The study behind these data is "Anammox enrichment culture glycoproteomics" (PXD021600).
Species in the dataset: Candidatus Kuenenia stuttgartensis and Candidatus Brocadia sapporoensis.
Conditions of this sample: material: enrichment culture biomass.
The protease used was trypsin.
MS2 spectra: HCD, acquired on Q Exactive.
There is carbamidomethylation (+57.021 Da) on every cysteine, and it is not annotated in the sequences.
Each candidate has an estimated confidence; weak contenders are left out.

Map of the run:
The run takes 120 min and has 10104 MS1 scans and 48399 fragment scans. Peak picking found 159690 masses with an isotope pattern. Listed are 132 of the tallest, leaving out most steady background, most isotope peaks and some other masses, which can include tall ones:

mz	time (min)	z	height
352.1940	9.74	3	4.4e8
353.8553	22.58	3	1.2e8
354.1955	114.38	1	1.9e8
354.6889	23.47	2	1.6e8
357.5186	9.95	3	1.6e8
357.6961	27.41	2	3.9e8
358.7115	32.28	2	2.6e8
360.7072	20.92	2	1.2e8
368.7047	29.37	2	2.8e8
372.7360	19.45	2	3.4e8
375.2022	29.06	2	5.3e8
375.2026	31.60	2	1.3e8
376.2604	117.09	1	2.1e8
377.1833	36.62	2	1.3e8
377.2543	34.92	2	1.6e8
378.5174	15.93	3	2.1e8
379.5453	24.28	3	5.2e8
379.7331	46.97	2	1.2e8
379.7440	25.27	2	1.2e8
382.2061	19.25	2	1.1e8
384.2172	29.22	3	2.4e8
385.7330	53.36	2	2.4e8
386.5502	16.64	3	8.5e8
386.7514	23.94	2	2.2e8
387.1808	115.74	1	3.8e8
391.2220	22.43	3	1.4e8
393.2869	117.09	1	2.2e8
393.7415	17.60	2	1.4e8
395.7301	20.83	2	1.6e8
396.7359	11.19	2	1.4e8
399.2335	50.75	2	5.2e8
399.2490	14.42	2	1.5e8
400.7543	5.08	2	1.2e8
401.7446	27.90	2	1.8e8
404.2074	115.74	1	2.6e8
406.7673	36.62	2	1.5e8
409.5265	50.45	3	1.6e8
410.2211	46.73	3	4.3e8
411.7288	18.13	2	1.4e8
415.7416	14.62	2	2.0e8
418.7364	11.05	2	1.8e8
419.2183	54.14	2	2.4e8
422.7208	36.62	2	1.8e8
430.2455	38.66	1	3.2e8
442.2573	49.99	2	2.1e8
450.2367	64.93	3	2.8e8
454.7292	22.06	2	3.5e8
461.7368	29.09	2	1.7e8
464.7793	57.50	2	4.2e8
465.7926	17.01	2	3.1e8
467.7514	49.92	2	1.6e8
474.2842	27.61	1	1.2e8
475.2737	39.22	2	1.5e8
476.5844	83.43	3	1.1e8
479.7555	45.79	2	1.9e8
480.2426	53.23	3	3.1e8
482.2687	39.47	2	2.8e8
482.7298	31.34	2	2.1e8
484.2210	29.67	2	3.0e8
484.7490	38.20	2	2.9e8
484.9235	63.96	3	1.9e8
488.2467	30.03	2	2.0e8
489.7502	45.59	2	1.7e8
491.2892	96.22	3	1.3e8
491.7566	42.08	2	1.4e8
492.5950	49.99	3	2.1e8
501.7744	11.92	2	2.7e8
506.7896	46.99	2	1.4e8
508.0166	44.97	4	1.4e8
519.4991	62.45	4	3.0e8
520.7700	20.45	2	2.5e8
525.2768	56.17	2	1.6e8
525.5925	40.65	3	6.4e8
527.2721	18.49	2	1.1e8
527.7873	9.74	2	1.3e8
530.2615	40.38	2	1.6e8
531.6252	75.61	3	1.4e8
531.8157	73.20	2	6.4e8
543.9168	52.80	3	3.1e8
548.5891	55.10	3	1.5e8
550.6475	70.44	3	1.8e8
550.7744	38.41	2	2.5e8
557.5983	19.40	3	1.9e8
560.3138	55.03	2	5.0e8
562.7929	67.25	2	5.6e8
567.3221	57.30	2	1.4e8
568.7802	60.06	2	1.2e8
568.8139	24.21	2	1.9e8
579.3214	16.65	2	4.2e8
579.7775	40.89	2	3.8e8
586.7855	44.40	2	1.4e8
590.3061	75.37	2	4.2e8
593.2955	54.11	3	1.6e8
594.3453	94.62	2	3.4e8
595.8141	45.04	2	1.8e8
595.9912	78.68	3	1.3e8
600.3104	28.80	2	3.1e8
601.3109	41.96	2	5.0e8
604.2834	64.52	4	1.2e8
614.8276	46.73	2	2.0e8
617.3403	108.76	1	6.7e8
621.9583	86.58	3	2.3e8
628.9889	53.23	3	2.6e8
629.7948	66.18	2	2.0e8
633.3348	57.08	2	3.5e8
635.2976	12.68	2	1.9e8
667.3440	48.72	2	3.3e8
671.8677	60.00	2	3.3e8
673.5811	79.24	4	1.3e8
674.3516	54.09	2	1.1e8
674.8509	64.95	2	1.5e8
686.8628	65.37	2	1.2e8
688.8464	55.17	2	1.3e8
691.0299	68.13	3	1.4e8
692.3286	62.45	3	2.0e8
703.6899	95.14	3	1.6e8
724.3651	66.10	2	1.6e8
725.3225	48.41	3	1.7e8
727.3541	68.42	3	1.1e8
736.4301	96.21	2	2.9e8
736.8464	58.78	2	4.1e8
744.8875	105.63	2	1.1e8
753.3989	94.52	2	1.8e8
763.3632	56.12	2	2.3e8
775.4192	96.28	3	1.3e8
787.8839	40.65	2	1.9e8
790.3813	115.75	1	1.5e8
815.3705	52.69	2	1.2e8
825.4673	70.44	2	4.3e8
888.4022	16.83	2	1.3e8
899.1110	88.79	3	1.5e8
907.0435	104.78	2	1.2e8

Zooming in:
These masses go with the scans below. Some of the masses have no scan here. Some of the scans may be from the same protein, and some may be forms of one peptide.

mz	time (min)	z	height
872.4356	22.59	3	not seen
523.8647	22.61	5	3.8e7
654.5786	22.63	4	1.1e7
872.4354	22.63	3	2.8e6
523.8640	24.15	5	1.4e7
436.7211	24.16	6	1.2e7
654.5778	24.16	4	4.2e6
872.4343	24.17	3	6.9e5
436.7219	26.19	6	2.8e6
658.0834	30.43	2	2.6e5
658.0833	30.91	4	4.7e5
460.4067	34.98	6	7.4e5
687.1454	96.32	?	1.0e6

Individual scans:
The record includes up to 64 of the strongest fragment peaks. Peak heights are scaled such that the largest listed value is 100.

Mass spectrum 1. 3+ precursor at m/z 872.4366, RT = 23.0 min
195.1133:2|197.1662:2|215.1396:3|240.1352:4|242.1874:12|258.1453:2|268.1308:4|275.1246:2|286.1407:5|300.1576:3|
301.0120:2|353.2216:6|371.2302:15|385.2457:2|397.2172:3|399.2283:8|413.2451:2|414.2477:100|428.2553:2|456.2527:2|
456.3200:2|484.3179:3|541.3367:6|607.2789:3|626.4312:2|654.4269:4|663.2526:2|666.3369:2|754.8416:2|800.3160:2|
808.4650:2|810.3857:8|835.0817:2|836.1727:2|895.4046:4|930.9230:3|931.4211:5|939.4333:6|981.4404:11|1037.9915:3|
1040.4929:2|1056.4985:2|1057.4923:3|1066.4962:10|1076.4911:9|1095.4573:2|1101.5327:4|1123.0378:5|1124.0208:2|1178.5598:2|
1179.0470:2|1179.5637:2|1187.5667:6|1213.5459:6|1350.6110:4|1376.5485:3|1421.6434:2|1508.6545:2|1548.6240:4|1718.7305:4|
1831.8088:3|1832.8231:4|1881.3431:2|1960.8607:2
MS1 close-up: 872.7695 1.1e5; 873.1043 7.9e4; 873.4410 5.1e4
Annotated peaks:
- 215.1396: internal-IT
- 240.1352: internal-PAA
- 242.1874: b2
- 258.1453: internal-KE
- 275.1246: internal-HH
- 300.1576: internal-ELG
- 353.2216: b3-H2O
- 371.2302: b3
- 385.2457: internal-LGIT
- 397.2172: y4-NH3
- 414.2477: y4
- 428.2553: internal-KELG
- 456.3200: a4
- 484.3179: b4
- 541.3367: b5
- 607.2789: y11++
- 654.4269: b6
- 666.3369: y6
- 754.8416: y14++
- 810.3857: y8
- 895.4046: y17++
- 930.9230: y18++
- 931.4211: y18++ 13C
- 939.4333: y9
- 981.4404: y19++
- 1037.9915: y20++
- 1057.4923: y21-H2O++
- 1066.4962: y21++
- 1076.4911: y10
- 1101.5327: b21++
- 1123.0378: y22++
- 1178.5598: y23-H2O++
- 1179.0470: y23-NH3++
- 1187.5667: y23++
- 1213.5459: y11
- 1350.6110: y12
- 1421.6434: y13
- 1508.6545: y14
Sequence: LKELGITAGSHSAHHHESGHDPAAR (prob. 99%)
Source protein: Hydrazine dehydrogenase (kustc0694, Q1PW30, Kuenenia stuttgartiensis)

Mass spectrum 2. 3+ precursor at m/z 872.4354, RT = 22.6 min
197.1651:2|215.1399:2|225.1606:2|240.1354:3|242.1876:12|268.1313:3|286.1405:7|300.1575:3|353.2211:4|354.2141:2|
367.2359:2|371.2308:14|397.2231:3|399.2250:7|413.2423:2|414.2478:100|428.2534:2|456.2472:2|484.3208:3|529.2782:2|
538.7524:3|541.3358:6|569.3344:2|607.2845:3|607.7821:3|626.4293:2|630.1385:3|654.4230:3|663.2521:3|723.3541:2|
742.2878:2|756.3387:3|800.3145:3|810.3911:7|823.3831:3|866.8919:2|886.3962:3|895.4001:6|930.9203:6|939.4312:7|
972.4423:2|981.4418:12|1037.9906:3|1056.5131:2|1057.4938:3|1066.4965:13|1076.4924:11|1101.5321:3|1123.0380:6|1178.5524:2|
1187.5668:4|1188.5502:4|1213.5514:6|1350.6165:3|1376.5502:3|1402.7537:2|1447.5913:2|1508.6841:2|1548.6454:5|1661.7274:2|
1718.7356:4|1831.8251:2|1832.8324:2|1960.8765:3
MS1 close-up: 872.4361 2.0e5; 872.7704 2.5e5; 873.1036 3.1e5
Same precursor as scan 1 and at about the same time. The peaks in common include scan 1's y14, y17++, y18++, y19++, y20++, y21++, y22++ and y23++.
Annotated peaks:
- 215.1399: internal-IT
- 225.1606: b2-NH3
- 240.1354: internal-PAA
- 242.1876: b2
- 300.1575: internal-ELG
- 353.2211: b3-H2O
- 371.2308: b3
- 397.2231: y4-NH3
- 413.2423: internal-ELGI
- 414.2478: y4
- 428.2534: internal-KELG
- 484.3208: b4
- 529.2782: y5
- 538.7524: y10++
- 541.3358: b5
- 607.2845: y11++
- 607.7821: y11++ 13C
- 626.4293: a6
- 654.4230: b6
- 723.3541: y7
- 810.3911: y8
- 823.3831: y15++
- 866.8919: y16++
- 886.3962: y17-H2O++
- 895.4001: y17++
- 930.9203: y18++
- 939.4312: y9
- 972.4423: y19-H2O++
- 981.4418: y19++
- 1037.9906: y20++
- 1057.4938: y21-H2O++
- 1066.4965: y21++
- 1076.4924: y10
- 1101.5321: b21++
- 1123.0380: y22++
- 1178.5524: y23-H2O++
- 1187.5668: y23++
- 1213.5514: y11
- 1350.6165: y12
- 1402.7537: b14
- 1508.6841: y14
Sequence: LKELGITAGSHSAHHHESGHDPAAR (prob. 99%)
Source protein: Hydrazine dehydrogenase (kustc0694, Q1PW30, Kuenenia stuttgartiensis)

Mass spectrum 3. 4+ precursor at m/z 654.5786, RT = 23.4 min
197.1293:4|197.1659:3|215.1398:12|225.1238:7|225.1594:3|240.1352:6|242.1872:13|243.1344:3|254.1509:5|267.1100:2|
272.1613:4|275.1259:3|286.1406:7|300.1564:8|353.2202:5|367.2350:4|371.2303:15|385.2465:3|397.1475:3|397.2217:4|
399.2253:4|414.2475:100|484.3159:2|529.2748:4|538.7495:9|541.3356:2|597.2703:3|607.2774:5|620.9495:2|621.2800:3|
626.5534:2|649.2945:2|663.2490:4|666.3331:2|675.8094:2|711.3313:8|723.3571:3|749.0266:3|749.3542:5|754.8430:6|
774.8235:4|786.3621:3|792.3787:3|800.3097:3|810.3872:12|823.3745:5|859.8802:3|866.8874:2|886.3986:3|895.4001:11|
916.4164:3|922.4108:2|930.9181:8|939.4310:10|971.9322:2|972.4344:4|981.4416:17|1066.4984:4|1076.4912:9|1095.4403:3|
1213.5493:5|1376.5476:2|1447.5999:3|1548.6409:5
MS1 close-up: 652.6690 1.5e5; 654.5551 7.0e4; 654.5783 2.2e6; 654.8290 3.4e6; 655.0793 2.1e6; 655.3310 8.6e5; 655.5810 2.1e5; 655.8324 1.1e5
The same neutral mass as scan 2, in a different charge state. Shared peaks include that scan's y11, y11++, y15++, y16++, y17++, y18++, y19++ and y21++.
Annotated peaks:
- 197.1293: internal-IT-H2O
- 215.1398: internal-IT
- 225.1238: internal-EL-H2O
- 225.1594: b2-NH3
- 240.1352: internal-PAA
- 242.1872: b2
- 243.1344: internal-EL
- 254.1509: internal-GIT-H2O
- 267.1100: internal-HE
- 272.1613: internal-GIT
- 275.1259: internal-HH
- 300.1564: internal-ELG
- 353.2202: b3-H2O
- 371.2303: b3
- 385.2465: internal-LGIT
- 397.1475: internal-SGHD
- 397.2217: y4-NH3
- 414.2475: y4
- 484.3159: b4
- 529.2748: y5
- 538.7495: y10++
- 541.3356: b5
- 597.2703: y17+++
- 607.2774: y11++
- 620.9495: y18+++
- 621.2800: y18+++ 13C
- 666.3331: y6
- 675.8094: y12++
- 711.3313: y13++
- 723.3571: y7
- 749.0266: y22+++
- 749.3542: y22+++ 13C
- 754.8430: y14++
- 792.3787: y8-H2O
- 810.3872: y8
- 823.3745: y15++
- 866.8874: y16++
- 886.3986: y17-H2O++
- 895.4001: y17++
- 922.4108: y9-NH3
- 930.9181: y18++
- 939.4310: y9
- 972.4344: y19-H2O++
- 981.4416: y19++
- 1066.4984: y21++
- 1076.4912: y10
- 1213.5493: y11
Sequence: LKELGITAGSHSAHHHESGHDPAAR (prob. 99%)
Source protein: Hydrazine dehydrogenase (kustc0694, Q1PW30, Kuenenia stuttgartiensis)

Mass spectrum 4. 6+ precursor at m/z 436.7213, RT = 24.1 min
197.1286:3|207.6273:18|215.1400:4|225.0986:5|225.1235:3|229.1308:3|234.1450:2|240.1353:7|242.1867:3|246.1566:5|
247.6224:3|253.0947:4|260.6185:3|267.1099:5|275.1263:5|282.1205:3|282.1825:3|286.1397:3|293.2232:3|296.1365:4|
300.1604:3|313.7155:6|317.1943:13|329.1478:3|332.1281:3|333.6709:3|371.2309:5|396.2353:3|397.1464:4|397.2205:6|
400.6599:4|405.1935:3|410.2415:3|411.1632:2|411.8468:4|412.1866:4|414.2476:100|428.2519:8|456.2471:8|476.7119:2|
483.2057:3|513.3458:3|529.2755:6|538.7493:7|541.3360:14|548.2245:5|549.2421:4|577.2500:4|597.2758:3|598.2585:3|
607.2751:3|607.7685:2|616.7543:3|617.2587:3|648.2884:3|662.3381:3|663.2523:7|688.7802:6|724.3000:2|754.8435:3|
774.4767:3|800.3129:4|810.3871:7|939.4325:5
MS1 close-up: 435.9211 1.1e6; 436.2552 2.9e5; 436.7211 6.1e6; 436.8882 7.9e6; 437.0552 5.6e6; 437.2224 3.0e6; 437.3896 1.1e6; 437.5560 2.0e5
Same neutral mass as scan 2, in a different charge state. Shared peaks include that scan's b3, b5, y4, y5, y8, y9, y10++ and y11++.
Annotated peaks:
- 197.1286: internal-IT-H2O
- 207.6273: y4++
- 215.1400: internal-IT
- 225.0986: internal-SH
- 229.1308: y2-NH3
- 234.1450: b4-NH3++
- 240.1353: internal-PAA
- 242.1867: b2
- 246.1566: y2
- 253.0947: internal-HD
- 267.1099: internal-HE
- 275.1263: internal-HH
- 282.1205: internal-GSH
- 296.1365: internal-HSA
- 317.1943: y3
- 333.6709: y6++
- 371.2309: b3
- 396.2353: y4-H2O
- 397.1464: internal-SGHD
- 397.2205: y4-NH3
- 411.1632: internal-HESG
- 412.1866: internal-HHH
- 414.2476: y4
- 428.2519: internal-KELG
- 529.2755: y5
- 538.7493: y10++
- 541.3360: b5
- 607.2751: y11++
- 754.8435: y14++
- 810.3871: y8
- 939.4325: y9
Sequence: LKELGITAGSHSAHHHESGHDPAAR (prob. 98%)
Source protein: Hydrazine dehydrogenase (kustc0694, Q1PW30, Kuenenia stuttgartiensis)

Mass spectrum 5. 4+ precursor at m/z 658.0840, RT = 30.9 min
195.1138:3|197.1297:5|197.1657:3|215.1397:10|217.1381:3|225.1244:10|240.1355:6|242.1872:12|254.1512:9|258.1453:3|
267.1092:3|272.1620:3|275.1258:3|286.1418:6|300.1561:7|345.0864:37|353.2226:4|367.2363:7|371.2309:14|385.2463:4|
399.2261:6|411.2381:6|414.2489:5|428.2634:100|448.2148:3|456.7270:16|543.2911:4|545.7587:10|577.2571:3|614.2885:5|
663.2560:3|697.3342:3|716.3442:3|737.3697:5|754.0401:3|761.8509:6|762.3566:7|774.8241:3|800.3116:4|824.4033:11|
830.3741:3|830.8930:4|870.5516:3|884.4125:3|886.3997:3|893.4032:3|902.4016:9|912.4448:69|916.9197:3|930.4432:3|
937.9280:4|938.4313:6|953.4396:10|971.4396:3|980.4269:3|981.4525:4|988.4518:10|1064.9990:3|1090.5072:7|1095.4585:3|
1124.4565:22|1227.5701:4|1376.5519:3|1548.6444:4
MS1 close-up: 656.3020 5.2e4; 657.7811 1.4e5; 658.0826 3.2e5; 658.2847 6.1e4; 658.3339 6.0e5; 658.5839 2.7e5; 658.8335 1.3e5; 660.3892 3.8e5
Relative to scan 1, the neutral mass is about 14.02 Da heavier. Recurring here: scan 1's b2 and b3. Shifted by that mass: that scan's y4 to 428.2634, y8 to 824.4033, y9 to 953.4396, y10 to 1090.5072, y11 to 1227.5701.
Annotated peaks:
- 197.1297: internal-IT-H2O
- 215.1397: internal-IT
- 240.1355: internal-PAA
- 242.1872: b2
- 254.1512: internal-GIT-H2O
- 258.1453: internal-KE
- 267.1092: internal-HE
- 272.1620: internal-GIT
- 275.1258: internal-HH
- 300.1561: internal-ELG
- 353.2226: b3-H2O
- 371.2309: b3
- 385.2463: internal-LGIT
- 411.2381: y4-NH3
- 428.2634: y4
- 543.2911: y5
- 545.7587: y10++
- 614.2885: y11++
- 737.3697: y7
- 761.8509: y14++
- 762.3566: y14++ 13C
- 824.4033: y8
- 830.3741: y15++
- 893.4032: y17-H2O++
- 902.4016: y17++
- 937.9280: y18++
- 938.4313: y18++ 13C
- 953.4396: y9
- 988.4518: y19++
- 1064.9990: y21-NH3++
- 1090.5072: y10
- 1227.5701: y11
Sequence: LKELGITAGSHSAHHHESGHDPAAR[+14.0157] (prob. 80%)
Source protein: Hydrazine dehydrogenase (kustc0694, Q1PW30, Kuenenia stuttgartiensis), if the peptide is right

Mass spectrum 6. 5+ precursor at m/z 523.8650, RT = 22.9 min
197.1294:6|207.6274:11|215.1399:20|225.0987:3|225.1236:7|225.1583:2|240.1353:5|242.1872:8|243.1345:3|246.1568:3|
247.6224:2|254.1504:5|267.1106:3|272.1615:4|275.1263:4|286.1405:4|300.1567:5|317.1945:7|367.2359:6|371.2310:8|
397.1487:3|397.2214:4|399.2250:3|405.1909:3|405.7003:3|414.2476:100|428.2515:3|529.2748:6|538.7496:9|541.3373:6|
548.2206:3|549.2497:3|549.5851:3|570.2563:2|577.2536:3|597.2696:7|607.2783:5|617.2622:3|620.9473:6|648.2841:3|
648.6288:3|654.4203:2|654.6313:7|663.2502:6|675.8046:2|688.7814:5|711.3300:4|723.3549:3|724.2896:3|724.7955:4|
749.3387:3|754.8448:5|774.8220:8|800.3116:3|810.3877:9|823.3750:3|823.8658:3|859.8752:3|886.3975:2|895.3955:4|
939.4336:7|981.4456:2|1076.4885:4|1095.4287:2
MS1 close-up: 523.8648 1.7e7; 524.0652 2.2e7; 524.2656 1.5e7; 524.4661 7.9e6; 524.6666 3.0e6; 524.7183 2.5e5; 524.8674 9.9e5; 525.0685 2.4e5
Same neutral mass as scan 1, in a different charge state and at about the same time. Recurring here: scan 1's y4, y8, y9, y10, y11++, y14++, y17++ and y19++.
Annotated peaks:
- 197.1294: internal-IT-H2O
- 207.6274: y4++
- 215.1399: internal-IT
- 225.0987: internal-SH
- 225.1236: internal-EL-H2O
- 225.1583: b2-NH3
- 240.1353: internal-PAA
- 242.1872: b2
- 243.1345: internal-EL
- 246.1568: y2
- 254.1504: internal-GIT-H2O
- 267.1106: internal-HE
- 272.1615: internal-GIT
- 275.1263: internal-HH
- 300.1567: internal-ELG
- 317.1945: y3
- 371.2310: b3
- 397.1487: internal-SGHD
- 397.2214: y4-NH3
- 405.1909: y11+++
- 405.7003: y8++
- 414.2476: y4
- 428.2515: internal-KELG
- 529.2748: y5
- 538.7496: y10++
- 541.3373: b5
- 549.2497: y15+++
- 549.5851: y15+++ 13C
- 597.2696: y17+++
- 607.2783: y11++
- 620.9473: y18+++
- 654.4203: b6
- 654.6313: y19+++
- 675.8046: y12++
- 711.3300: y13++
- 723.3549: y7
- 754.8448: y14++
- 810.3877: y8
- 823.3750: y15++
- 886.3975: y17-H2O++
- 895.3955: y17++
- 939.4336: y9
- 981.4456: y19++
- 1076.4885: y10
Sequence: LKELGITAGSHSAHHHESGHDPAAR (prob. 99%)
Source protein: Hydrazine dehydrogenase (kustc0694, Q1PW30, Kuenenia stuttgartiensis)

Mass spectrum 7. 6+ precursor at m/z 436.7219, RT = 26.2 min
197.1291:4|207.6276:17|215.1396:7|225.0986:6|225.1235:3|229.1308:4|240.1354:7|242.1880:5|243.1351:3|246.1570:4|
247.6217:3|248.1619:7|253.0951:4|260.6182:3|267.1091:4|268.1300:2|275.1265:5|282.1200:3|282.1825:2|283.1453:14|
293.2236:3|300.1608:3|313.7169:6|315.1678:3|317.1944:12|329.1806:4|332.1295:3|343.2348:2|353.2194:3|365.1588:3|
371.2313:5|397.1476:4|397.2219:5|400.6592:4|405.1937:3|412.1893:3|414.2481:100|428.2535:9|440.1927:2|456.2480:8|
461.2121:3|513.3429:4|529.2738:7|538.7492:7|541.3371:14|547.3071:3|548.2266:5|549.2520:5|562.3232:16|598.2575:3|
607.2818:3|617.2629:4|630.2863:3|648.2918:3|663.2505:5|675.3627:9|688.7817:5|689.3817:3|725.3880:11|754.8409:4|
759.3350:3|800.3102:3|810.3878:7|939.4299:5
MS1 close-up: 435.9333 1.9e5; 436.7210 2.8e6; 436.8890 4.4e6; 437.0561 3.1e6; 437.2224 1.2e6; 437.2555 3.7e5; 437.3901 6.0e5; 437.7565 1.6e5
Same neutral mass as scan 1, in a different charge state, but 3 min later. Shared peaks include scan 1's b2, b3, b5, y4, y8, y9, y11++ and y14++.
Annotated peaks:
- 197.1291: internal-IT-H2O
- 207.6276: y4++
- 215.1396: internal-IT
- 225.0986: internal-SH
- 225.1235: internal-EL-H2O
- 229.1308: y2-NH3
- 240.1354: internal-PAA
- 242.1880: b2
- 243.1351: internal-EL
- 246.1570: y2
- 253.0951: internal-HD
- 267.1091: internal-HE
- 275.1265: internal-HH
- 282.1200: internal-GSH
- 317.1944: y3
- 343.2348: a3
- 353.2194: b3-H2O
- 371.2313: b3
- 397.1476: internal-SGHD
- 397.2219: y4-NH3
- 405.1937: y11+++
- 412.1893: internal-HHH
- 414.2481: y4
- 428.2535: internal-KELG
- 461.2121: y9-H2O++
- 513.3429: a5
- 529.2738: y5
- 538.7492: y10++
- 541.3371: b5
- 549.2520: y15+++
- 607.2818: y11++
- 754.8409: y14++
- 810.3878: y8
- 939.4299: y9
Sequence: LKELGITAGSHSAHHHESGHDPAAR (prob. 99%)
Source protein: Hydrazine dehydrogenase (kustc0694, Q1PW30, Kuenenia stuttgartiensis)

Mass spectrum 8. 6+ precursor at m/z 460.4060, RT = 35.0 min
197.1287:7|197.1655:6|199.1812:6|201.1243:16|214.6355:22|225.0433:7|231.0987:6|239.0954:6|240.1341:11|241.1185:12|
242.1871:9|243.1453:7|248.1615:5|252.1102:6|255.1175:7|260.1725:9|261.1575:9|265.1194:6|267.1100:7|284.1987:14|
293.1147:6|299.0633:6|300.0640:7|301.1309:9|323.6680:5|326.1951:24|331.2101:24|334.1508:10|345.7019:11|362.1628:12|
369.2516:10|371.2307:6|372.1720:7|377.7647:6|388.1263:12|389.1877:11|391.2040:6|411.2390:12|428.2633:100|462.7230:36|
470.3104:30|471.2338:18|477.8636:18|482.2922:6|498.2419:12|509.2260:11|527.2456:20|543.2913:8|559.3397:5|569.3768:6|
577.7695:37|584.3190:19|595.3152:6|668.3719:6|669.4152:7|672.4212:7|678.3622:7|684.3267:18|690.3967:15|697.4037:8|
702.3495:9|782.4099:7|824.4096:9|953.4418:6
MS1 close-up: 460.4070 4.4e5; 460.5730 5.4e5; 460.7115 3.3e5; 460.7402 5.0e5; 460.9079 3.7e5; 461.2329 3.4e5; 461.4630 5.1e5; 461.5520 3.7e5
Annotated peaks:
- 214.6355: y4++
- 240.1341: internal-PAA
- 242.1871: b2
- 243.1453: y2-NH3
- 260.1725: y2
- 284.1987: internal-LGI
- 331.2101: y3
- 371.2307: internal-LKE
- 411.2390: y4-NH3
- 428.2633: y4
- 543.2913: y5
- 824.4096: y8
- 953.4418: y9
Sequence: KLKELGITAGSHSAHHHESGHDPAAR[+14.0157] (prob. 40%)
Source protein: Hydrazine dehydrogenase (kustc0694, Q1PW30, Kuenenia stuttgartiensis), if the peptide is right

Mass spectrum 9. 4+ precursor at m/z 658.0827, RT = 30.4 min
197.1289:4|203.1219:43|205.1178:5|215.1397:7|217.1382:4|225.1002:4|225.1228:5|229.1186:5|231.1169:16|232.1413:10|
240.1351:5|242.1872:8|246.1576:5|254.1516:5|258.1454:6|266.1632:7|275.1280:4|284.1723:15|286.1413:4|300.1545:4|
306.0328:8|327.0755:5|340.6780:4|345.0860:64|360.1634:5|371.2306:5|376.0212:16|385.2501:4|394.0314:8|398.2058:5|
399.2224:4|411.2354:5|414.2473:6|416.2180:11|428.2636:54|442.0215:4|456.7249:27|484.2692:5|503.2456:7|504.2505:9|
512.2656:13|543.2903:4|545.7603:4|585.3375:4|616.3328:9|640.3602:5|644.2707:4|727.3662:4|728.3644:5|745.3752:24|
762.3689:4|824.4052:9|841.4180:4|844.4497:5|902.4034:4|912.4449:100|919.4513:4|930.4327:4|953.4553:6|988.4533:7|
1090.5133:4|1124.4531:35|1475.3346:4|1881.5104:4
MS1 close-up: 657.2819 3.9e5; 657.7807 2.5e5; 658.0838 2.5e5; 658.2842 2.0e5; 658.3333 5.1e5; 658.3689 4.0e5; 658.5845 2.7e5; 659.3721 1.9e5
Annotated peaks: nothing assigned
Sequence: unassigned

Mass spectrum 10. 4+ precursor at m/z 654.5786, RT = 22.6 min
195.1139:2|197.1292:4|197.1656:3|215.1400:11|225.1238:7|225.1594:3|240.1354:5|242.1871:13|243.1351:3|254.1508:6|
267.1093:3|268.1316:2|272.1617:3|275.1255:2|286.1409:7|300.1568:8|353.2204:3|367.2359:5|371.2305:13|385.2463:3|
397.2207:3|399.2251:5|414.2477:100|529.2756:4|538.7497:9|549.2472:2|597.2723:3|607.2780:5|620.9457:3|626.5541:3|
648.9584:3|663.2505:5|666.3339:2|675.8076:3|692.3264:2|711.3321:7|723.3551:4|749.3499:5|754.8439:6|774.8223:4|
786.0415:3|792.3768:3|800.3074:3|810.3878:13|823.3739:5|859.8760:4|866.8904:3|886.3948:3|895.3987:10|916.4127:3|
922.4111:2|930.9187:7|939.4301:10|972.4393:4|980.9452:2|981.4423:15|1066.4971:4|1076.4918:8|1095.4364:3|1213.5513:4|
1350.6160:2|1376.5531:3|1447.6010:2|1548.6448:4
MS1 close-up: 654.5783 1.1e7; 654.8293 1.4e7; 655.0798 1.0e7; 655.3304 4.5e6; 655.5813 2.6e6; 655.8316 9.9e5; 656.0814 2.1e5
Same precursor as scan 3. The peaks in common include that scan's y15++, y16++, y17++, y17+++, y18++, y18+++, y19++ and y21++.
Annotated peaks:
- 197.1292: internal-IT-H2O
- 215.1400: internal-IT
- 225.1238: internal-EL-H2O
- 225.1594: b2-NH3
- 240.1354: internal-PAA
- 242.1871: b2
- 243.1351: internal-EL
- 254.1508: internal-GIT-H2O
- 267.1093: internal-HE
- 272.1617: internal-GIT
- 275.1255: internal-HH
- 300.1568: internal-ELG
- 353.2204: b3-H2O
- 371.2305: b3
- 385.2463: internal-LGIT
- 397.2207: y4-NH3
- 414.2477: y4
- 529.2756: y5
- 538.7497: y10++
- 549.2472: y15+++
- 597.2723: y17+++
- 607.2780: y11++
- 620.9457: y18+++
- 666.3339: y6
- 675.8076: y12++
- 692.3264: y20+++
- 711.3321: y13++
- 723.3551: y7
- 754.8439: y14++
- 792.3768: y8-H2O
- 810.3878: y8
- 823.3739: y15++
- 866.8904: y16++
- 886.3948: y17-H2O++
- 895.3987: y17++
- 922.4111: y9-NH3
- 930.9187: y18++
- 939.4301: y9
- 972.4393: y19-H2O++
- 981.4423: y19++
- 1066.4971: y21++
- 1076.4918: y10
- 1213.5513: y11
- 1350.6160: y12
Sequence: LKELGITAGSHSAHHHESGHDPAAR (prob. 99%)
Source protein: Hydrazine dehydrogenase (kustc0694, Q1PW30, Kuenenia stuttgartiensis)

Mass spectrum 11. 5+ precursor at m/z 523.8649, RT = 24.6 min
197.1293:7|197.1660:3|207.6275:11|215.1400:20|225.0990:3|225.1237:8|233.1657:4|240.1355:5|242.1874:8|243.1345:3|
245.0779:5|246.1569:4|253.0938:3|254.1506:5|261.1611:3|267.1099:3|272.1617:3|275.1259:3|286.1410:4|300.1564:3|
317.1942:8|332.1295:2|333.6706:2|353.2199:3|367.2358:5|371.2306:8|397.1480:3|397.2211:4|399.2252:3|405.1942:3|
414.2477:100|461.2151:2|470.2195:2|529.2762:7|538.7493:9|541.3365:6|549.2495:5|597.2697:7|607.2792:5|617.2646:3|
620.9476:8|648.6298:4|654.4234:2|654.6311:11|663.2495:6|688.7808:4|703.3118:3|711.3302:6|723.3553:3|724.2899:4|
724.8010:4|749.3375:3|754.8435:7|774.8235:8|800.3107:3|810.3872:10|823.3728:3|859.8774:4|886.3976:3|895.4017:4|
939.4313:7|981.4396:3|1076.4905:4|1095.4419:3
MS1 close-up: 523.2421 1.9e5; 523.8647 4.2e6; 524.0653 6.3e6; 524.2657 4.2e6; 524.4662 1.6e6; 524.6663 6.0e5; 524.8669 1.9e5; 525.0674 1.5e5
The same neutral mass as scan 1, at another charge, but 2 min later. Shared peaks include scan 1's y4, y8, y9, y10, y11++, y14++, y17++ and y19++.
Annotated peaks:
- 197.1293: internal-IT-H2O
- 207.6275: y4++
- 215.1400: internal-IT
- 225.0990: internal-SH
- 225.1237: internal-EL-H2O
- 240.1355: internal-PAA
- 242.1874: b2
- 243.1345: internal-EL
- 246.1569: y2
- 253.0938: internal-HD
- 254.1506: internal-GIT-H2O
- 267.1099: internal-HE
- 272.1617: internal-GIT
- 275.1259: internal-HH
- 300.1564: internal-ELG
- 317.1942: y3
- 333.6706: y6++
- 353.2199: b3-H2O
- 371.2306: b3
- 397.1480: internal-SGHD
- 397.2211: y4-NH3
- 414.2477: y4
- 461.2151: y9-H2O++
- 470.2195: y9++
- 529.2762: y5
- 538.7493: y10++
- 541.3365: b5
- 549.2495: y15+++
- 597.2697: y17+++
- 607.2792: y11++
- 620.9476: y18+++
- 654.4234: b6
- 654.6311: y19+++
- 711.3302: y13++
- 723.3553: y7
- 754.8435: y14++
- 810.3872: y8
- 823.3728: y15++
- 886.3976: y17-H2O++
- 895.4017: y17++
- 939.4313: y9
- 981.4396: y19++
- 1076.4905: y10
Sequence: LKELGITAGSHSAHHHESGHDPAAR (prob. 99%)
Source protein: Hydrazine dehydrogenase (kustc0694, Q1PW30, Kuenenia stuttgartiensis)

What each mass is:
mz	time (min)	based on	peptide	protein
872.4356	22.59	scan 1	LKELGITAGSHSAHHHESGHDPAAR	kustc0694
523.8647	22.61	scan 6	LKELGITAGSHSAHHHESGHDPAAR	kustc0694
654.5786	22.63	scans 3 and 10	LKELGITAGSHSAHHHESGHDPAAR	kustc0694
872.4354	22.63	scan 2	LKELGITAGSHSAHHHESGHDPAAR	kustc0694
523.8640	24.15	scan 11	LKELGITAGSHSAHHHESGHDPAAR	kustc0694
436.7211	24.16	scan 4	LKELGITAGSHSAHHHESGHDPAAR	kustc0694
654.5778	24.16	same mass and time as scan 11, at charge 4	LKELGITAGSHSAHHHESGHDPAAR	kustc0694
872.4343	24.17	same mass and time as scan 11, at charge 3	LKELGITAGSHSAHHHESGHDPAAR	kustc0694
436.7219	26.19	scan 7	LKELGITAGSHSAHHHESGHDPAAR	kustc0694
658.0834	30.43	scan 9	unlabelled	-
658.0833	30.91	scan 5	LKELGITAGSHSAHHHESGHDPAAR[+14.0157] (uncertain)	kustc0694, if the peptide is right
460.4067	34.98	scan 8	KLKELGITAGSHSAHHHESGHDPAAR[+14.0157] (only a guess)	kustc0694, if the peptide is right
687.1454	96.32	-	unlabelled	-